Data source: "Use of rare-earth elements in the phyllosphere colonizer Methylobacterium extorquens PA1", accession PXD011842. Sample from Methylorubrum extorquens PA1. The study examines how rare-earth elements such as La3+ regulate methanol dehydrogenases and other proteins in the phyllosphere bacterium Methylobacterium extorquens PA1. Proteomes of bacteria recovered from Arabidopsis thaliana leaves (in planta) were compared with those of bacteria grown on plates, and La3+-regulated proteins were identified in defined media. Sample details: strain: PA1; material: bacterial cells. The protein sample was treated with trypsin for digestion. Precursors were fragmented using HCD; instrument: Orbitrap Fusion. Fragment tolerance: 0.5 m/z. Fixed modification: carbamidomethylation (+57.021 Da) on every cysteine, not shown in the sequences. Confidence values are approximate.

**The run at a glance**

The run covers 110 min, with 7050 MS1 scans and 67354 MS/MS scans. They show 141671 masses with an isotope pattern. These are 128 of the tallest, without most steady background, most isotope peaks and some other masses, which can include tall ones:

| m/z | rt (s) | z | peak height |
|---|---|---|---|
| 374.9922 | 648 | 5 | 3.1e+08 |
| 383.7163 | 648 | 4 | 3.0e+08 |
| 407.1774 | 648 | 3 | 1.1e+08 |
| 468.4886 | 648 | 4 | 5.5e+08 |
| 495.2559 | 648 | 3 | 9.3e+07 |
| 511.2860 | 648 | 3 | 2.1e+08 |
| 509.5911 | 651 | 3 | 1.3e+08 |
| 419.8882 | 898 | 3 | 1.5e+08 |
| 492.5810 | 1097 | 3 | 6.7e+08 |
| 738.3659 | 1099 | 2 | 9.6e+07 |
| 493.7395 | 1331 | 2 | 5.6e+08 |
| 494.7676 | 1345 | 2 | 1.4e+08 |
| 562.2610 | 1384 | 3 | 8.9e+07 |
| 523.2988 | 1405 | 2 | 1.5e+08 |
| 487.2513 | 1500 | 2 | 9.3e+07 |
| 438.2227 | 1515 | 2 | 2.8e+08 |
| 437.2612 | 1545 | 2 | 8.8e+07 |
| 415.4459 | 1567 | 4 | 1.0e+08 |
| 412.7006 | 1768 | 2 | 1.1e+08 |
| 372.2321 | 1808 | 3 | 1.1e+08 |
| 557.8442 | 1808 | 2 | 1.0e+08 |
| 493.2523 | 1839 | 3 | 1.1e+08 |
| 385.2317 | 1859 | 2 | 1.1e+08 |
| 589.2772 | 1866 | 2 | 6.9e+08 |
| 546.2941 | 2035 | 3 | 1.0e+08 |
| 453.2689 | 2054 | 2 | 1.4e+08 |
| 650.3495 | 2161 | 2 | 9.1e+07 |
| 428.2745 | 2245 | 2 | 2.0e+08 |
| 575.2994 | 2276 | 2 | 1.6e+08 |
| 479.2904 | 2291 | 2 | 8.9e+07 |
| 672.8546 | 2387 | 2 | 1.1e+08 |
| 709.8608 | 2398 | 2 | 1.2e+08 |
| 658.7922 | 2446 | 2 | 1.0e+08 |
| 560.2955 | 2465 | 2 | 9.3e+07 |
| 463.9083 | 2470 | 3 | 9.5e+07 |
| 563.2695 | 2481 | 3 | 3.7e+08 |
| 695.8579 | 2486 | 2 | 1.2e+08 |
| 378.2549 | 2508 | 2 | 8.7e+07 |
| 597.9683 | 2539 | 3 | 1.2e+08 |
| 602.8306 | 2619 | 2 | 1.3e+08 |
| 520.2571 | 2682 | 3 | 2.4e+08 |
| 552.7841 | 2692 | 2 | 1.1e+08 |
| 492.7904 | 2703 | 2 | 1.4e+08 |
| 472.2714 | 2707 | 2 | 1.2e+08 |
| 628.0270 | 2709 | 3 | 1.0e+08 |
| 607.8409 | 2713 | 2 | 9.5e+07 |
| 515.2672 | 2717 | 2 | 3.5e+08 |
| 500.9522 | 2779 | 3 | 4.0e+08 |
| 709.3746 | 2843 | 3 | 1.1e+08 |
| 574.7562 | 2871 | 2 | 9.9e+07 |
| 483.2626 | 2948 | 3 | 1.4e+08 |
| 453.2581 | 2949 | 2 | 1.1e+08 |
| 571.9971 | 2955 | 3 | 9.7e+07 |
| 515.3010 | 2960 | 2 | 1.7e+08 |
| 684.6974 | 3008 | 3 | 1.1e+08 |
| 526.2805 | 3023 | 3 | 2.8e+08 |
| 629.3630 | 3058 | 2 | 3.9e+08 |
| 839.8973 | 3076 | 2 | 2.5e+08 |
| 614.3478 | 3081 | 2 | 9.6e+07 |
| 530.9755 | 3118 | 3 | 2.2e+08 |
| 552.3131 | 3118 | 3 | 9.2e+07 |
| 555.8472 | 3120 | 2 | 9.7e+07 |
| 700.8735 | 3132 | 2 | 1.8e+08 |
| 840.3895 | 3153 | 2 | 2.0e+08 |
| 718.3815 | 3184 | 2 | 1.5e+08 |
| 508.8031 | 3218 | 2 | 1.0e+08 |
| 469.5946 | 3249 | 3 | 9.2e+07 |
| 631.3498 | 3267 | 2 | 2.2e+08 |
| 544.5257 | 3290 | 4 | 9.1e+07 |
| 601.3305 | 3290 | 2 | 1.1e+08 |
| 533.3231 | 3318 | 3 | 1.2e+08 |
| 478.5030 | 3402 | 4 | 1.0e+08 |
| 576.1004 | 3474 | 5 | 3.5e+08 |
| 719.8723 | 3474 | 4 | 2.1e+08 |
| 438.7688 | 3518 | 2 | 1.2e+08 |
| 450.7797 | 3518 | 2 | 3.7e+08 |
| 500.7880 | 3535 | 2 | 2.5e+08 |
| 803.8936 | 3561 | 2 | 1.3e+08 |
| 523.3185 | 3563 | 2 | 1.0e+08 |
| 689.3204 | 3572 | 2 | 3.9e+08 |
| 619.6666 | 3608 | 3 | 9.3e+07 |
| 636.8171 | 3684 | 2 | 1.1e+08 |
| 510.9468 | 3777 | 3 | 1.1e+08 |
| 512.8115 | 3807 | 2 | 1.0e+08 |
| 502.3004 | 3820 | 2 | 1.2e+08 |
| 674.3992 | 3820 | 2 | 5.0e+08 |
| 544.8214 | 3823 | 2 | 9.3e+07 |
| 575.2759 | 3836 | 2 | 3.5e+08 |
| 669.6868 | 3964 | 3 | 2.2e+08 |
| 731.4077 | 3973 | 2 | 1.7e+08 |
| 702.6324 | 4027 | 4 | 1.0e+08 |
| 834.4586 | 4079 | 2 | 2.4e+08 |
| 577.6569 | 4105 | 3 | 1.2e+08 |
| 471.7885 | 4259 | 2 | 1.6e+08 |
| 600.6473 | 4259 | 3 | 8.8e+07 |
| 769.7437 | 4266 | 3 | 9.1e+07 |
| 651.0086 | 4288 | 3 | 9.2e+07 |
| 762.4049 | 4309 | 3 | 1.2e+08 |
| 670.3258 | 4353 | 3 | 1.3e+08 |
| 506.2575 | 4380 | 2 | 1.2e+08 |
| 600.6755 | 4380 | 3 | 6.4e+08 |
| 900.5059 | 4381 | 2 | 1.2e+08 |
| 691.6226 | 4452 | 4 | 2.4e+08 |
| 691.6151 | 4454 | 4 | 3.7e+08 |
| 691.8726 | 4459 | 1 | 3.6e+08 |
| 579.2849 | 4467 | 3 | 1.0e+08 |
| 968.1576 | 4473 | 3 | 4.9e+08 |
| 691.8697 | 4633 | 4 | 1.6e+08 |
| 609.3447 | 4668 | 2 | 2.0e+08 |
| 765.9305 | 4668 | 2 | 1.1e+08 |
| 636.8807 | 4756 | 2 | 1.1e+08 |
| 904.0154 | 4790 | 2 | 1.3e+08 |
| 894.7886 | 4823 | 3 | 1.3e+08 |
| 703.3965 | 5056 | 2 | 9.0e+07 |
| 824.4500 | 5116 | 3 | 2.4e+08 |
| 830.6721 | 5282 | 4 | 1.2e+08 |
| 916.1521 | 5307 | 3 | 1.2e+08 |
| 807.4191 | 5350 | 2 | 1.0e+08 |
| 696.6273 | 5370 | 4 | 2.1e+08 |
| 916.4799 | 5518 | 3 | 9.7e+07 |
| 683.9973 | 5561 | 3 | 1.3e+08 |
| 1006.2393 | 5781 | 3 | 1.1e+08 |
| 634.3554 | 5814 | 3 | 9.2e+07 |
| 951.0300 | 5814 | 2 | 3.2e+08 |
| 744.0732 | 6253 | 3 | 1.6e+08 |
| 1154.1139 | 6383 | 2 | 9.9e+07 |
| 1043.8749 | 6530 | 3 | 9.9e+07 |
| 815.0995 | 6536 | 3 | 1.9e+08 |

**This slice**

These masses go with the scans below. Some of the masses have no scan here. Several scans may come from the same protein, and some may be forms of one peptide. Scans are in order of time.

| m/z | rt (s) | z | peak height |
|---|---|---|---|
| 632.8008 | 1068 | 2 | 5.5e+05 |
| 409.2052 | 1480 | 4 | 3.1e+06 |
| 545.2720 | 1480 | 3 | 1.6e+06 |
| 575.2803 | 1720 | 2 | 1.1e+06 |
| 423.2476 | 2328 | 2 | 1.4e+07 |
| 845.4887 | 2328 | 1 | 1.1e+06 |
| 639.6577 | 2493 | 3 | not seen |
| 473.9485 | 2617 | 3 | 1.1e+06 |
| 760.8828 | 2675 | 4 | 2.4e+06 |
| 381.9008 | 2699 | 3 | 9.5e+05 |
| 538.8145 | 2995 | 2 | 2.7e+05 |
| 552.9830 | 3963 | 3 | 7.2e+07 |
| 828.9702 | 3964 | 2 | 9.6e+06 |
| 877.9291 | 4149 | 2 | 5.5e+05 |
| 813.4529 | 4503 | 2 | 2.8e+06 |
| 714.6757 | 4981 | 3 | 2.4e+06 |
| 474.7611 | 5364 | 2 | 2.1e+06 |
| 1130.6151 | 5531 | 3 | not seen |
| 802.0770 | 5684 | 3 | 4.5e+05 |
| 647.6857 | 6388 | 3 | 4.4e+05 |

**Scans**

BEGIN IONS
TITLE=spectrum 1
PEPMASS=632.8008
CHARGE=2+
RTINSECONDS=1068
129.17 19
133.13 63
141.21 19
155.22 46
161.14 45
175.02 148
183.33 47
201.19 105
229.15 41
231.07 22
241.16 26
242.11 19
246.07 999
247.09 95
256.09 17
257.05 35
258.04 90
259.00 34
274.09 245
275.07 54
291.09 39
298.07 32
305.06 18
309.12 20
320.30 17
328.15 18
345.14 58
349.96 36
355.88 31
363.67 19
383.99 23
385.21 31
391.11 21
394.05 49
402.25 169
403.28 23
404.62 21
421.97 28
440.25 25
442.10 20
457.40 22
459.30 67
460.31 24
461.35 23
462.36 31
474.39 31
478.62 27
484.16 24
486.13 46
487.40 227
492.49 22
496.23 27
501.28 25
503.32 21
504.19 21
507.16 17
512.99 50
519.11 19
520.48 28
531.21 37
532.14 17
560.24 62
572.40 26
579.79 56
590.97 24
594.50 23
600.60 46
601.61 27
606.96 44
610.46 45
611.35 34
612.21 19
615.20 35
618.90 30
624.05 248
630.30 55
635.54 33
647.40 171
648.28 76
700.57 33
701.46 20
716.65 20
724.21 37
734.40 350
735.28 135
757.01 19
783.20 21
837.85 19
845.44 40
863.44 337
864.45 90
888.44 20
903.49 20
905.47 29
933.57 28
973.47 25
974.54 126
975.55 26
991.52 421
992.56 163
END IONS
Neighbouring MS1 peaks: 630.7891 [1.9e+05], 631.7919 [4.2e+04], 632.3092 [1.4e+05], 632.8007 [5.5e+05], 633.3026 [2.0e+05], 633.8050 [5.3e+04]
Candidate peptides:
  CIQESSTNAVR, probability 0.99
Assignments: 246.07 a2; 991.52 y9; 734.40 y7; 863.44 y8; 624.05 precursor-18(2+); 274.09 b2; 487.40 y9-18(2+); 647.40 y6; 402.25 b3; 992.56 y9 M+1; 175.02 y1; 735.28 y7 M+1; 974.54 y9-17 or b9-17; 864.45 y8 M+1; 648.28 y6 M+1; 459.30 y4; 133.13 a1; 560.24 y5; 630.30 y6-17; 845.44 y8-18; 531.21 b4; 385.21 b3-17; 460.31 y4 M+1; 403.28 b3 M+1; 503.32 a4; 532.14 b4 M+1

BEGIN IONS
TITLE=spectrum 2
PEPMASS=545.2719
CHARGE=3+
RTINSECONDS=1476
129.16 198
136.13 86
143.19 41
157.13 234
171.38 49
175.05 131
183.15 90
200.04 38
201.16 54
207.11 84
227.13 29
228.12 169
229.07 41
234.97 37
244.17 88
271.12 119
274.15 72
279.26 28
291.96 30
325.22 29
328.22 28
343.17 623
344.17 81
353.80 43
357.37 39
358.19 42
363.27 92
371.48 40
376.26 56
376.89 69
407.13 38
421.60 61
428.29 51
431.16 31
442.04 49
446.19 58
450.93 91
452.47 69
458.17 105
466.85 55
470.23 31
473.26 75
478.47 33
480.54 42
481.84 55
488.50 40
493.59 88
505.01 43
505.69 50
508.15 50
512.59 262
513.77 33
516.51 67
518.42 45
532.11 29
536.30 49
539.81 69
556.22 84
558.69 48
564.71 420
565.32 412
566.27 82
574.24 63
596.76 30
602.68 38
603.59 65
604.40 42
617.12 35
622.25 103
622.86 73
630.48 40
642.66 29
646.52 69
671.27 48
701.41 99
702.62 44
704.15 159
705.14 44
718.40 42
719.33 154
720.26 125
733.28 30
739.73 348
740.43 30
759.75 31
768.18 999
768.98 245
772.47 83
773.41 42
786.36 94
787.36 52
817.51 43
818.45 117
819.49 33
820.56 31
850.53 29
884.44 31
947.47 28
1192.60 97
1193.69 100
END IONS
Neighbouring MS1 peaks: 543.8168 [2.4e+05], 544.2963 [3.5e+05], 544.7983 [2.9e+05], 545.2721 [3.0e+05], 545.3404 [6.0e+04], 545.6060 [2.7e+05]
Candidate peptides:
  VGAYDPMKAKDDPAR, probability 0.99
Assignments: 768.18 y14(2+); 343.17 y3; 564.71 y10(2+); 739.73 y13(2+); 512.59 y14(3+); 157.13 b2 or y1-18; 129.16 a2; 228.12 b3; 704.15 y12(2+); 175.05 y1; 458.17 y4; 622.25 y11(2+); 701.41 y6; 450.93 y8(2+); 493.59 y13(3+); 136.13 Y immonium; 772.47 y7; 773.41 y7 M+1; 325.22 y3-18

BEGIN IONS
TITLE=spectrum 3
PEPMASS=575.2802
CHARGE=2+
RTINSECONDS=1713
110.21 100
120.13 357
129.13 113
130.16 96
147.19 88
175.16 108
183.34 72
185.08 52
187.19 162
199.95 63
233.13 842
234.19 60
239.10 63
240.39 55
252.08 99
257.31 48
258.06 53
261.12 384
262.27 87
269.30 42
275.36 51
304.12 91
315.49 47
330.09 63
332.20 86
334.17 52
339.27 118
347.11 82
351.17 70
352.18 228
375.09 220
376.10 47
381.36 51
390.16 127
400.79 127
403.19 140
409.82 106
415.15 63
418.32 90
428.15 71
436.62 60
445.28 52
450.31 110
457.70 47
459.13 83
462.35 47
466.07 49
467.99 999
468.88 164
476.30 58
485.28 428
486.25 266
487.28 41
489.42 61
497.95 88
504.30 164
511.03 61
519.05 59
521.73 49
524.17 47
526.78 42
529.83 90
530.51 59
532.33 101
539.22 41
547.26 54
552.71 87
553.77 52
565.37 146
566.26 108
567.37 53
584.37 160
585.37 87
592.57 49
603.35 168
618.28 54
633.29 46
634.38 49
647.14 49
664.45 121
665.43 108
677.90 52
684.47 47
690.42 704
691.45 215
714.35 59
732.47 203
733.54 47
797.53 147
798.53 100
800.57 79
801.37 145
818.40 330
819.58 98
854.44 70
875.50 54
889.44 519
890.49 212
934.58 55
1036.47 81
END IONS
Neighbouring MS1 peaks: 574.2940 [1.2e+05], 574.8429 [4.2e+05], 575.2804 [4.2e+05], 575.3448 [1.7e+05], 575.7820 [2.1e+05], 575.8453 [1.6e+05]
Candidate peptides:
  LFAQGEEAER, probability 0.99
Assignments: 233.13 a2; 690.42 y6; 889.44 y8; 261.12 b2; 120.13 F immonium; 818.40 y7; 375.09 y3; 691.45 y6 M+1; 890.49 y8 M+1; 504.30 y4; 801.37 y7-17; 175.16 y1; 409.82 y7(2+); 819.58 y7 M+1; 304.12 y2; 332.20 b3; 1036.47 y9; 376.10 y3 M+1; 633.29 y5

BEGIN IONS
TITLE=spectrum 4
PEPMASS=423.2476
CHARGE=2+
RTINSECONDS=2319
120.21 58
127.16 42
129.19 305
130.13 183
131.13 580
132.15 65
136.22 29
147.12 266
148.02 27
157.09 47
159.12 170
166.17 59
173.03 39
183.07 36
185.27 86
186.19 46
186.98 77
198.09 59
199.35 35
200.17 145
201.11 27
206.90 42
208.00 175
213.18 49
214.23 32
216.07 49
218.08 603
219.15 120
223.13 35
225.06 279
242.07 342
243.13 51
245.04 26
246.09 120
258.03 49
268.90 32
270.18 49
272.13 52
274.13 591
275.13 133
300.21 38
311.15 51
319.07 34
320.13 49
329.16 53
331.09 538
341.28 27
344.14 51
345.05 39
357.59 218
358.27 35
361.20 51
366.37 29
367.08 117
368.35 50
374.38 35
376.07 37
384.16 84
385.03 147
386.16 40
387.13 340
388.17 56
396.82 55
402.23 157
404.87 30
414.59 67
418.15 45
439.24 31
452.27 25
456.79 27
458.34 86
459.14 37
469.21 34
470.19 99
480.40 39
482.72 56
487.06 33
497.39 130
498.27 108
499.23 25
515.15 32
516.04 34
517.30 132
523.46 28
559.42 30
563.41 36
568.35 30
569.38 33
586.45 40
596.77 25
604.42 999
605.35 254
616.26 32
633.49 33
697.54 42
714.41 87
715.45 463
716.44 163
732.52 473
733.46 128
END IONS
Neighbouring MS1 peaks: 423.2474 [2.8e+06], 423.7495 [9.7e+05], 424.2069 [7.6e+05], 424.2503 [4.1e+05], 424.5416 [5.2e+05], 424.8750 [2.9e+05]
Candidate peptides:
  IQSWLAK, probability 0.99
Assignments: 604.42 y5; 218.08 y2; 331.09 y3; 732.52 y6; 242.07 b2; 129.19 y1-18; 225.06 b2-17; 147.12 y1; 605.35 y5 M+1; 159.12 W immonium; 200.17 y2-18; 517.30 y4; 733.46 y6 M+1; 714.41 y6-18; 329.16 b3; 311.15 b3-18; 515.15 b4

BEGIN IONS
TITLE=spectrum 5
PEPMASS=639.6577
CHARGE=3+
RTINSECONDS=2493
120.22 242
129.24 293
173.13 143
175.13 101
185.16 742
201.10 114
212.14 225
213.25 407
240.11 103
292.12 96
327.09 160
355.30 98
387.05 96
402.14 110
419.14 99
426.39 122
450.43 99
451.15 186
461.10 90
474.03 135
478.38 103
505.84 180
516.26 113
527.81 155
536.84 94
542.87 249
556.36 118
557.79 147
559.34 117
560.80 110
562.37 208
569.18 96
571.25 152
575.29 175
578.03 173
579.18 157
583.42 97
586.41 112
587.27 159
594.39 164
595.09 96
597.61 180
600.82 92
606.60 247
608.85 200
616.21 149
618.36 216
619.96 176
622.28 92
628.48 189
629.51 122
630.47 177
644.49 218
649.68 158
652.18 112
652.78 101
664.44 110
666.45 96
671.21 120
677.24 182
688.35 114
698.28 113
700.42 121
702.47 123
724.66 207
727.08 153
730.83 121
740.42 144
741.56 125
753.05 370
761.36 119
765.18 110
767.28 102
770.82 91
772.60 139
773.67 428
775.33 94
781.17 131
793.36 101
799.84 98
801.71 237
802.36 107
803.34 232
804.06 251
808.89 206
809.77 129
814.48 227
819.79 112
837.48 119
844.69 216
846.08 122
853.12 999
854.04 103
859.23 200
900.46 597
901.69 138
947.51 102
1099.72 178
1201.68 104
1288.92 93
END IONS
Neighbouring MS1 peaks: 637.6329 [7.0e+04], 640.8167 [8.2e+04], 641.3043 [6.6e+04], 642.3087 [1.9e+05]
Candidate peptides:
  VIVTGCMGAQPEEIREK, probability 0.99
Assignments: 853.12 y15(2+); 185.16 a2; 900.46 y7; 213.25 b2; 753.05 y13(2+); 803.34 y6 or y14(2+); 644.49 y11(2+); 724.66 y12(2+); 557.79 b11(2+); 761.36 b7; 622.28 b12(2+)

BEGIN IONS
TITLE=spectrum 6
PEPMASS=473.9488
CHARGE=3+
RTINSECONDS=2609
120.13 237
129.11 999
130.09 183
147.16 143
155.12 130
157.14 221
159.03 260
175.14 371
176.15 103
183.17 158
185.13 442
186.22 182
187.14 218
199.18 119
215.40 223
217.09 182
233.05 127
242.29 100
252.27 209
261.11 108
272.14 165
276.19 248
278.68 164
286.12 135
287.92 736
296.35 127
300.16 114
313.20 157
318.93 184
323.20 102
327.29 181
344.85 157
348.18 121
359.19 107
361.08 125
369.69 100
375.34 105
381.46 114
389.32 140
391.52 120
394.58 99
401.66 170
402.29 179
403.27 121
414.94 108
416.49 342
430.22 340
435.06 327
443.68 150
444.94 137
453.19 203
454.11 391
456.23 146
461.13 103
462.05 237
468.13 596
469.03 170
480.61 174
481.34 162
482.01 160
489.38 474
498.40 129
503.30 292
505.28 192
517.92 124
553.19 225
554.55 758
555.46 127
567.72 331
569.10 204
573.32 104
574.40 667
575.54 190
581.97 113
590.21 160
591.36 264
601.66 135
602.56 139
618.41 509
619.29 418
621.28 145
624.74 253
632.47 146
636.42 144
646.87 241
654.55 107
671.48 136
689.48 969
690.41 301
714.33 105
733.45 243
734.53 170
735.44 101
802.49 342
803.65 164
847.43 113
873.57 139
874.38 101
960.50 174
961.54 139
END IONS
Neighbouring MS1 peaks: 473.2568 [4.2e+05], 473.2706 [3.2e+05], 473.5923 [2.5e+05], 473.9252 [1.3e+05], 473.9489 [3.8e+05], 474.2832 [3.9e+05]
Candidate peptides:
  KAIFSAIDASLKR, probability 0.99
Assignments: 689.48 y6; 554.55 y10(2+); 287.92 y5(2+); 574.40 y5; 468.13 precursor-18(3+); 618.41 b6; 175.14 y1; 802.49 y7; 690.41 y6 M+1; 120.13 F immonium; 157.14 y1-18 or b3(2+); 575.54 y5 M+1; 960.50 y9; 803.65 y7 M+1; 183.17 b2-17; 313.20 b3; 873.57 y8; 874.38 y8 M+1

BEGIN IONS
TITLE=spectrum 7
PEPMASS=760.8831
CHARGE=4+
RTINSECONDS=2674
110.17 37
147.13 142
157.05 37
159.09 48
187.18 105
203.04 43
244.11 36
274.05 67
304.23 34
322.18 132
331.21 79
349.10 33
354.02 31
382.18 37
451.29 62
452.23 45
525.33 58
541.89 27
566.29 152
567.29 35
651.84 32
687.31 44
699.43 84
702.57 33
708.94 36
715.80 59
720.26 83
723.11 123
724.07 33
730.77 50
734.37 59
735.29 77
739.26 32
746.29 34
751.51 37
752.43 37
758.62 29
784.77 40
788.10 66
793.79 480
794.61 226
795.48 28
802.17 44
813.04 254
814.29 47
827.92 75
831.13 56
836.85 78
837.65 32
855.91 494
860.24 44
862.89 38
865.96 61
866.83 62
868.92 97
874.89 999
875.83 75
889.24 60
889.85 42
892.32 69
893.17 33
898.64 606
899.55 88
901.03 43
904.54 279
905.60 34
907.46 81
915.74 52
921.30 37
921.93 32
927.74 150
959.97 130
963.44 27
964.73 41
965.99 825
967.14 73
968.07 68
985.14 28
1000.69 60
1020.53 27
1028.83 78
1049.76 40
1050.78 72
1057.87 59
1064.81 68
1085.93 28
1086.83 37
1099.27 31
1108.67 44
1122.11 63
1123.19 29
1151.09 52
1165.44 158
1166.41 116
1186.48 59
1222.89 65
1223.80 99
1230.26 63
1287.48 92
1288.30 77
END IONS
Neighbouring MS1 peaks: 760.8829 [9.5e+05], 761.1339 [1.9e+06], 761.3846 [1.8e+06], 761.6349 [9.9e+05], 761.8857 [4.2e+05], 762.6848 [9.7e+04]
Candidate peptides:
  ALHEDPAVESPVRPATRNPQLVGEGASDAG, probability 0.90
Assignments: 874.89 b25(3+); 898.64 y18(2+); 855.91 b24(3+); 793.79 b22(3+) or y24(3+); 566.29 b5; 147.13 y2; 322.18 b3; 723.11 b20(3+); 907.46 y27(3+); 451.29 b4; 734.37 b7; 110.17 H immonium; 244.11 y3-18; 567.29 b5 M+1; 304.23 b3-18; 349.10 y4

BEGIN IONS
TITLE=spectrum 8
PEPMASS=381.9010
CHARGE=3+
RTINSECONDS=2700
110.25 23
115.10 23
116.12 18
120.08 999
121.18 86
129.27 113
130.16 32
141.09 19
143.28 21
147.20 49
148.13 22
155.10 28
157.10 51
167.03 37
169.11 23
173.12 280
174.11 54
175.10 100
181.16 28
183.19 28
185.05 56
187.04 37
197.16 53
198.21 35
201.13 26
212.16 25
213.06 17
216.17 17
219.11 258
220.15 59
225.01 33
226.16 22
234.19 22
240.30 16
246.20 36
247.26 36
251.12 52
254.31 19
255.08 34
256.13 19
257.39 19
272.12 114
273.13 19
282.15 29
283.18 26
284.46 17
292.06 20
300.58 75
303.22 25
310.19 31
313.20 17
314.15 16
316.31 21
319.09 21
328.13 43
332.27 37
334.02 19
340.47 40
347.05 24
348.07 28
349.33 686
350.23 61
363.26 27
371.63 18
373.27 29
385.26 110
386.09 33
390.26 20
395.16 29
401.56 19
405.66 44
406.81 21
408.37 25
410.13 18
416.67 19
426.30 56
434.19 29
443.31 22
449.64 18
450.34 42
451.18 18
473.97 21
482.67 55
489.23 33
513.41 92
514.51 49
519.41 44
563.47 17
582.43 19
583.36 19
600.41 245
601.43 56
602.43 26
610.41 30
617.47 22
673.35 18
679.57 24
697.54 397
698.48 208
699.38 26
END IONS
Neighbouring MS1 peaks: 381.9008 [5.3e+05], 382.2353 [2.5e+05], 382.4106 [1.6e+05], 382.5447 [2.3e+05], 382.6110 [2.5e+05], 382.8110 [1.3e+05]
Candidate peptides:
  FVSIPSKLPR, probability 0.99
Assignments: 120.08 F immonium; 349.33 y6(2+); 697.54 y6; 219.11 a2; 600.41 y5; 698.48 y6 M+1; 272.12 y2; 385.26 y3; 175.10 y1; 513.41 y4; 601.43 y5 M+1; 386.09 y3 M+1

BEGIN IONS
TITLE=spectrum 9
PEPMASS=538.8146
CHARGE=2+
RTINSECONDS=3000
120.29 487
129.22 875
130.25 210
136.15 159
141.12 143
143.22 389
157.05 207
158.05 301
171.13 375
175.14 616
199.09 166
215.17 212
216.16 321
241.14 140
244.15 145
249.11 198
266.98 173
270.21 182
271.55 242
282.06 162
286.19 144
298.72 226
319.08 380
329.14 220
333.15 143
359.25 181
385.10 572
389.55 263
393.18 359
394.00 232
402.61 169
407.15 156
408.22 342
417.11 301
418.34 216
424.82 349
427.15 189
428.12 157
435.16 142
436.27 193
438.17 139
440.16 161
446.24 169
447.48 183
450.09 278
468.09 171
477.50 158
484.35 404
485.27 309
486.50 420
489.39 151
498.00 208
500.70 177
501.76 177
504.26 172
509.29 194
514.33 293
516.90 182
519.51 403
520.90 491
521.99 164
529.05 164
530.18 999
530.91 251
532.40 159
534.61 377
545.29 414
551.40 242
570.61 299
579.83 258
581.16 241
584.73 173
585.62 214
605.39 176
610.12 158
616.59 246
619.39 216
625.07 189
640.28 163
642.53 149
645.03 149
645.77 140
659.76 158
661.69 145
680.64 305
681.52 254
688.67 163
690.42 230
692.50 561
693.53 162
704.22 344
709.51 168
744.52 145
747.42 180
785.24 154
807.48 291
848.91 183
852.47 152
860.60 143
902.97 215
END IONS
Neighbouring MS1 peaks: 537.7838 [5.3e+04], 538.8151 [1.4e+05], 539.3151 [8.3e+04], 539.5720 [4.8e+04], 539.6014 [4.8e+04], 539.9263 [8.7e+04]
Candidate peptides:
  RLDFTVIGR, probability 0.90
Assignments: 530.18 precursor-18(2+); 129.22 a1; 175.14 y1; 385.10 b3; 692.50 y6; 120.29 F immonium; 545.29 y5; 514.33 b4-18; 807.48 y7; 157.05 y1-18; 270.21 b2; 693.53 y6 M+1; 532.40 b4

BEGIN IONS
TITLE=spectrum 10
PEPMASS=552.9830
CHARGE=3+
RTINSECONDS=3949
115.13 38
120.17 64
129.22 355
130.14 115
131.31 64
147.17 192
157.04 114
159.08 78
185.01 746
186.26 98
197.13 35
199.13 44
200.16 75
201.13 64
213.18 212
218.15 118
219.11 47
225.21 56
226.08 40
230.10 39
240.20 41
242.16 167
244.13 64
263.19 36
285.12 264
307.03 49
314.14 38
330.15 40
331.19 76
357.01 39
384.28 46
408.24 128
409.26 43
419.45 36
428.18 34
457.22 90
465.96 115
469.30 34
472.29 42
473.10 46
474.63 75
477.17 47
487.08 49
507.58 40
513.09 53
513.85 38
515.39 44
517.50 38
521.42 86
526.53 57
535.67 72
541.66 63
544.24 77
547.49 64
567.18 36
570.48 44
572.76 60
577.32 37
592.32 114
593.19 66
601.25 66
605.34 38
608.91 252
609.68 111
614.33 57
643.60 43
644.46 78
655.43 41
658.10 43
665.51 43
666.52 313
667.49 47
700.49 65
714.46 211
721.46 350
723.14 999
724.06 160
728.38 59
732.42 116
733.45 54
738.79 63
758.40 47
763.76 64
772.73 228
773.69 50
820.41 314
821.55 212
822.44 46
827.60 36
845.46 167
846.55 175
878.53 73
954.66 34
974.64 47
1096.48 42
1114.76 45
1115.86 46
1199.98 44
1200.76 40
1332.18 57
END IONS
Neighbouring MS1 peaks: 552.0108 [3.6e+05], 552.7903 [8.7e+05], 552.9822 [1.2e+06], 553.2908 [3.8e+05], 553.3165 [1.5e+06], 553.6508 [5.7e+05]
Against scan 4, the neutral mass is about 811.45 Da heavier. The peaks in common include that scan's y1, y2, y3 and y6.
Candidate peptides:
  IVLDNEKIQSWLAK, probability 0.99
Assignments: 723.14 y12(2+); 185.01 a2; 129.22 y1-18; 666.52 y11(2+); 608.91 y10(2+); 772.73 y13(2+); 213.18 b2; 147.17 y1; 845.46 y7; 218.15 y2; 732.42 y6; 159.08 W immonium; 331.19 y3; 200.16 y2-18; 733.45 y6 M+1

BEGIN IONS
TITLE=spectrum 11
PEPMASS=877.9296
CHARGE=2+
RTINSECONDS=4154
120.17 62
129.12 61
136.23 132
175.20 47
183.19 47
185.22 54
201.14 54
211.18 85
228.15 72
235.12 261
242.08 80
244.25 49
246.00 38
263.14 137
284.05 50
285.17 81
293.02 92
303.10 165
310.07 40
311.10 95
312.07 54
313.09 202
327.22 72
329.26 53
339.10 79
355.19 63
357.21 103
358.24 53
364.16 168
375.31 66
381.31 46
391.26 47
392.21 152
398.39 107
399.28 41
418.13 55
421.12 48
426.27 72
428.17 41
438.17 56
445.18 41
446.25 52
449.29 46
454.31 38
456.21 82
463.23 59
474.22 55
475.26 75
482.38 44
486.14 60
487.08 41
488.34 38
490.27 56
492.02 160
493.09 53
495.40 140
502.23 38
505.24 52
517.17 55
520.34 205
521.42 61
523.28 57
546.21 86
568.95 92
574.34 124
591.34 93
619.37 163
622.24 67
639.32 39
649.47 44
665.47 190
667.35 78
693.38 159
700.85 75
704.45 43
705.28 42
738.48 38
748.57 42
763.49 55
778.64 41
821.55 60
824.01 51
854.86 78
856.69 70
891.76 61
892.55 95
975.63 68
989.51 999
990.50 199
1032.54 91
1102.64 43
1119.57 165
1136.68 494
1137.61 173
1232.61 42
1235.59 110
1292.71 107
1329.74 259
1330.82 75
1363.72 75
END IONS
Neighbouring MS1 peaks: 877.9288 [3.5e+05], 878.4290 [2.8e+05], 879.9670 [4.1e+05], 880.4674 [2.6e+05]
Candidate peptides:
  VYEAGVFPAQFGADAGR, probability 0.99
Assignments: 989.51 y10; 1136.68 y11; 235.12 a2; 520.34 b5; 990.50 y10 M+1; 1137.61 y11 M+1; 364.16 a3; 303.10 y3; 1119.57 y11-17; 619.37 b6; 693.38 y7; 392.21 b3; 495.40 y10(2+); 263.14 b2; 136.23 Y immonium; 1235.59 y12; 1292.71 y13; 892.55 y9; 591.34 a6; 568.95 y11(2+); 546.21 y6; 285.17 y3-18; 1363.72 y14; 120.17 F immonium; 521.42 b5 M+1; 821.55 y8; 463.23 b4; 418.13 y4; 175.20 y1; 445.18 b4-18; 502.23 b5-18

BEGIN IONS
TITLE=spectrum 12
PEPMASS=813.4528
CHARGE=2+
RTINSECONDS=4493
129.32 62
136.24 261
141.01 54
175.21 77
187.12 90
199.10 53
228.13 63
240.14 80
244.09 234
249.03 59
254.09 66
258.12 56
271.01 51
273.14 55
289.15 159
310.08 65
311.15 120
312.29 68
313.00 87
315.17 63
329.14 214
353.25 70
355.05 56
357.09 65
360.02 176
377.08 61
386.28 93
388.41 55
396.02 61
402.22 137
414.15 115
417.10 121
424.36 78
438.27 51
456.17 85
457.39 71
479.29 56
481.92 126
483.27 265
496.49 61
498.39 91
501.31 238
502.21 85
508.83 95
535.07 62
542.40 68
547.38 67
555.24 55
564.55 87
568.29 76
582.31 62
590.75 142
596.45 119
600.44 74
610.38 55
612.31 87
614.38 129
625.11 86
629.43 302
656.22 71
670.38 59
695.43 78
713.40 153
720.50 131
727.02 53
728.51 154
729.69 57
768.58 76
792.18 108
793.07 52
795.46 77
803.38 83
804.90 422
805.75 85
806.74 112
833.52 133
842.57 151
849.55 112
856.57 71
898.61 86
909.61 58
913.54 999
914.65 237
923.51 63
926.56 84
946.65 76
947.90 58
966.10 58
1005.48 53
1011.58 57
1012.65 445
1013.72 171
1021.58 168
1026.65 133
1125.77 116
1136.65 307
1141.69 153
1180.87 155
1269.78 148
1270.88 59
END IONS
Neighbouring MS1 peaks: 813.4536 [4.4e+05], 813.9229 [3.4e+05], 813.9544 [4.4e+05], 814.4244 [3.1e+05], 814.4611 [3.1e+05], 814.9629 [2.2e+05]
Candidate peptides:
  AGDIGSIVGQVQVLNR, probability 0.99
Assignments: 913.54 y8; 1012.65 y9; 804.90 precursor-18(2+); 629.43 y5; 483.27 b6-18 or y4-18; 501.31 y4 or b6; 914.65 y8 M+1; 244.09 b3; 329.14 a4; 1013.72 y9 M+1; 289.15 y2; 728.51 y6; 713.40 b8; 1269.78 y12; 402.22 y3; 614.38 b7; 1125.77 y10; 414.15 b5; 386.28 a5; 612.31 y5-17; 898.61 b10; 695.43 b8-18; 175.21 y1; 856.57 y7; 357.09 b4; 1270.88 y12 M+1; 729.69 y6 M+1

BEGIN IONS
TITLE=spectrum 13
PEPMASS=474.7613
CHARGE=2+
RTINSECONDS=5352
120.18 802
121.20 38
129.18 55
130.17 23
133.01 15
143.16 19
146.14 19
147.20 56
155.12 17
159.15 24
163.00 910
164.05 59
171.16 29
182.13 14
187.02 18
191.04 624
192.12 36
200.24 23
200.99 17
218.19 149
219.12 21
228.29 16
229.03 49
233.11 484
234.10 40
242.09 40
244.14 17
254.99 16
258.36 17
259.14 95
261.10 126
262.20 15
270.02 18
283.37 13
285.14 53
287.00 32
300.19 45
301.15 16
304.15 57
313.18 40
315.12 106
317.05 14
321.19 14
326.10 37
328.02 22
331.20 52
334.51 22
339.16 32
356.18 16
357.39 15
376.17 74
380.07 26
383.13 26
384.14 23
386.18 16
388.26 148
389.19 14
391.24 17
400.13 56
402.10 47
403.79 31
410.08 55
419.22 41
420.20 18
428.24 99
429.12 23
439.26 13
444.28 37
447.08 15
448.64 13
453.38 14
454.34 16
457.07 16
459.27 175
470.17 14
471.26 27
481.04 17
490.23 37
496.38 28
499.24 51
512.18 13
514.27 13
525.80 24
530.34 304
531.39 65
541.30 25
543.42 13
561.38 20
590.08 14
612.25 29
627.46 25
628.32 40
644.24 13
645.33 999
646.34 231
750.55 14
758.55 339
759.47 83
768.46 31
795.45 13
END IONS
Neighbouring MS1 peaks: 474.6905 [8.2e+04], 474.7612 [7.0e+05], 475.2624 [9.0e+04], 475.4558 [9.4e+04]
Candidate peptides:
  [Carbamyl]-FLDAAGLAK, probability 0.85
Assignments: 645.33 y7; 163.00 a1; 120.18 F immonium; 191.04 b1; 758.55 y8; 530.34 y6; 646.34 y7 M+1; 459.27 y5; 218.19 y2; 388.26 y4; 759.47 y8 M+1; 531.39 y6 M+1; 304.15 b2; 147.20 y1; 129.18 y1-18; 331.20 y3; 419.22 b3; 628.32 y7-17; 313.18 y3-18; 490.23 b4; 200.24 y2-18; 389.19 y4 M+1

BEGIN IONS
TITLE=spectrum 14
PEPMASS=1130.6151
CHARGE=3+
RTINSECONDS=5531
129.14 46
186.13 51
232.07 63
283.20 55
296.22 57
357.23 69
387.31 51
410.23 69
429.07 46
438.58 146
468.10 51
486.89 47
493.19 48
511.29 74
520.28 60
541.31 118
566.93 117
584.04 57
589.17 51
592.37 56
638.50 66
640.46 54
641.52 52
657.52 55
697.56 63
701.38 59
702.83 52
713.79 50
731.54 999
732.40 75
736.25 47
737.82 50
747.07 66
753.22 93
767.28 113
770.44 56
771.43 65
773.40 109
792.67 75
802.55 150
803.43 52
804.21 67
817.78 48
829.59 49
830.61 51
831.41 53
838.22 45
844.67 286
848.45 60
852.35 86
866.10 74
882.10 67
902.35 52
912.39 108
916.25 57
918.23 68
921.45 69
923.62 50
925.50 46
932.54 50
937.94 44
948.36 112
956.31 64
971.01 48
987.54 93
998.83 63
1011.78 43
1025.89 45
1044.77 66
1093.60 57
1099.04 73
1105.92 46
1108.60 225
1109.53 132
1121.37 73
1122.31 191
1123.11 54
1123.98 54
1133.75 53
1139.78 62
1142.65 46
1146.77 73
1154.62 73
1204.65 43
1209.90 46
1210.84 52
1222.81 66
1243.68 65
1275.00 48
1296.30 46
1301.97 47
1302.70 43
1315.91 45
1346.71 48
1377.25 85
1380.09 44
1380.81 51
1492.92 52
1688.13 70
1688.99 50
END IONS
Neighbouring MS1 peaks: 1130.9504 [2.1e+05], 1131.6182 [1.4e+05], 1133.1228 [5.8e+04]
Candidate peptides:
  KVPIPNAVEEVVEQAVPEPPQPVTEATPIVGR, probability 0.90
Assignments: 731.54 y14(2+); 844.67 y16(2+); 802.55 b15(2+) or b8-17; 438.58 b4; 541.31 y5; 767.28 b14(2+); 948.36 b9; 852.35 b16(2+); 232.07 y2; 1346.71 y13-18; 925.50 y9-18

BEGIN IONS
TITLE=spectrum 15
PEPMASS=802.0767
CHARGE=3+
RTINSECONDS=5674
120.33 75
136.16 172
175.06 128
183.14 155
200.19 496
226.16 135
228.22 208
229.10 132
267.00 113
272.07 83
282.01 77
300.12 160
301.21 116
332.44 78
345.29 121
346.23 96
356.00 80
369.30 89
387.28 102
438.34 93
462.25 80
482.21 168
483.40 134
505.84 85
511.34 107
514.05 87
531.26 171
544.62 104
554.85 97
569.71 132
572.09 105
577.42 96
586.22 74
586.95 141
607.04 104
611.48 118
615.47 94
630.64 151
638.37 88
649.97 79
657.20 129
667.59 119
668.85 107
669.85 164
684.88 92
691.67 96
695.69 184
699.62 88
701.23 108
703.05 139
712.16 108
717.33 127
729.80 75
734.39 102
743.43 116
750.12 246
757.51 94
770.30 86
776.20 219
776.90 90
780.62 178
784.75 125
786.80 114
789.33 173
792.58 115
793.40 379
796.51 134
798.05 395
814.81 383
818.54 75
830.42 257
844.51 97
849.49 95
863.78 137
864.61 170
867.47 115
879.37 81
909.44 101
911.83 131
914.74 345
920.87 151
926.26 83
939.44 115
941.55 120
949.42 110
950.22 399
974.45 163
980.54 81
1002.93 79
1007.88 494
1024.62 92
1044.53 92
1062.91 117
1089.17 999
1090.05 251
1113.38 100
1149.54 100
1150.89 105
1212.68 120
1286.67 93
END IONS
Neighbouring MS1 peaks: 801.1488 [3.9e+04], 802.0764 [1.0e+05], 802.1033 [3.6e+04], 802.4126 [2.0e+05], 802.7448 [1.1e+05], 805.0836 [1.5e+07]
Candidate peptides:
  NLYDATVEADRQVVEAVADVAR, probability 0.99
Assignments: 1089.17 y20(2+); 200.19 a2; 1007.88 y19(2+); 950.22 y18(2+); 814.81 y15(2+); 914.74 y17(2+); 830.42 y8; 750.12 y14(2+); 228.22 b2 or y2-18; 136.16 Y immonium; 531.26 y5; 657.20 y12(2+); 175.06 y1; 345.29 y3; 701.23 y7; 577.42 b5

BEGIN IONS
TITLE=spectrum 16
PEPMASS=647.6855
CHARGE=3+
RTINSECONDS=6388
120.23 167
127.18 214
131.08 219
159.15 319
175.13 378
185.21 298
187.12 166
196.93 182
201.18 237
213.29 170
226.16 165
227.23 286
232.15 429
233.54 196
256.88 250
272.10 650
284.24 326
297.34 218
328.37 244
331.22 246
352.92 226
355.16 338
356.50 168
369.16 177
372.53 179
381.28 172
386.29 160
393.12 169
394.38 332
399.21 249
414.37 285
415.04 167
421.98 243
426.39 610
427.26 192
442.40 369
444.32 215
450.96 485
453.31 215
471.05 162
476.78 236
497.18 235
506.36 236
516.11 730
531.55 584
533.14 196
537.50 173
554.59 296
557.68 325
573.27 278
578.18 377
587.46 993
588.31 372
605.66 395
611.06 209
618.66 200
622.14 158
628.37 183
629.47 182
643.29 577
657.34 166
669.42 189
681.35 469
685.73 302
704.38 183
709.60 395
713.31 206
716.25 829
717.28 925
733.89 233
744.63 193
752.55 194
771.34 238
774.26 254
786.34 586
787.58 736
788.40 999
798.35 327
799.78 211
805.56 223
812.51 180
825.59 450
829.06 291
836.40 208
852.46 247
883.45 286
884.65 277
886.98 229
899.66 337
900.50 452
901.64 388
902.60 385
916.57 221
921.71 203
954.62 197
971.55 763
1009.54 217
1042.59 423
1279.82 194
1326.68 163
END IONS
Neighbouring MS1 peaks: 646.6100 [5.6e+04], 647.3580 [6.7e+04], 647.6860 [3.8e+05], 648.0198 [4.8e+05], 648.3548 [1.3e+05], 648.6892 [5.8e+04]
Candidate peptides:
  SALTAAEAALAALAEANAVGR, probability 0.99
Assignments: 587.46 y6; 716.25 y7; 971.55 y10; 787.58 y8; 516.11 y5; 272.10 b3; 786.34 b9; 900.50 y9; 232.15 y2; 1042.59 y11; 175.13 y1; 578.18 b13(2+) or y12(2+); 588.31 y6 M+1; 899.66 b10; 394.38 y8(2+); 159.15 b2; 331.22 y3; 497.18 b6-18; 131.08 a2; 444.32 b5; 713.31 b16(2+)

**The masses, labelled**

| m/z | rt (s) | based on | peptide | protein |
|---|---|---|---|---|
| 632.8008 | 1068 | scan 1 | CIQESSTNAVR | Oxygen sensor histidine kinase NreB (B7KSL3) |
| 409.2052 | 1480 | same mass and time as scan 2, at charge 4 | VGAYDPMKAKDDPAR | rpsP |
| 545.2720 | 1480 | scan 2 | VGAYDPMKAKDDPAR | rpsP |
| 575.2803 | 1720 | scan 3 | LFAQGEEAER | Histidinol-phosphatase (B7KTZ3) |
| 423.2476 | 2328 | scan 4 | IQSWLAK | rpsP |
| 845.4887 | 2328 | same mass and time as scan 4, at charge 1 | IQSWLAK | rpsP |
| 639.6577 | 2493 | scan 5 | VIVTGCMGAQPEEIREK | rimO |
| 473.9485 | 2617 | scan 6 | KAIFSAIDASLKR | NAD(P)-dependent aldo/keto reductase (A0A2N9AJ82) |
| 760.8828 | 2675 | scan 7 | ALHEDPAVESPVRPATRNPQLVGEGASDAG | Uncharacterized protein (B7KSG7) |
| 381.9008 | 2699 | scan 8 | FVSIPSKLPR | Uncharacterized protein (A0A1P8QQM0) |
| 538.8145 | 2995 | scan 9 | RLDFTVIGR | Adenylate/guanylate cyclase domain-containing protein (A0A1S1P100) |
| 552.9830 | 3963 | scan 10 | IVLDNEKIQSWLAK | rpsP |
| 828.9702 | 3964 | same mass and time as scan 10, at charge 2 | IVLDNEKIQSWLAK | rpsP |
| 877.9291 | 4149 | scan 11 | VYEAGVFPAQFGADAGR | Uncharacterized protein (A0A2N9AYH6) |
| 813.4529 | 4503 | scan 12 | AGDIGSIVGQVQVLNR | Oxygen sensor histidine kinase NreB (B7KSL3) |
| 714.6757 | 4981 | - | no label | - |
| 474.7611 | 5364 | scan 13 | [Carbamyl]-FLDAAGLAK | rpsP |
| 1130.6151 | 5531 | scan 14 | KVPIPNAVEEVVEQAVPEPPQPVTEATPIVGR | Uncharacterized protein (A0A1P8QQM0) |
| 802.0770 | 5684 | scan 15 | NLYDATVEADRQVVEAVADVAR | NAD(P)-dependent aldo/keto reductase (A0A2N9AJ82) |
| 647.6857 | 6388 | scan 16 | SALTAAEAALAALAEANAVGR | Adenylate/guanylate cyclase domain-containing protein (A0A1S1P100) |

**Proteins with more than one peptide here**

- Scans 1 and 12: 2 peptides of Oxygen sensor histidine kinase NreB (Mchl_4916, B7KSL3, Methylorubrum extorquens). These scans cover residues 327-342 and 400-410 of its 509 residues.
- Scans 2, 4, 10 and 13: 4 peptides of Small ribosomal subunit protein bS16 (rpsP, A9W0G1, Methylorubrum extorquens). These scans cover residues 37-65 and 76-84 of its 120 residues.
- Scans 6 and 15: 2 peptides of NAD(P)-dependent aldo/keto reductase (TK0001_0670, A0A2N9AJ82, Methylorubrum extorquens). These scans cover residues 109-121 and 244-265 of its 330 residues.
- Scans 8 and 14: 2 peptides of Uncharacterized protein (TK0001_1822, A0A1P8QQM0, Methylorubrum extorquens). These scans cover residues 22-31 and 118-149 of its 175 residues.
- Scans 9 and 16: 2 peptides of Adenylate/guanylate cyclase domain-containing protein (BK022_22745, A0A1S1P100, Methylorubrum extorquens). These scans cover residues 302-322 and 351-359 of its 424 residues.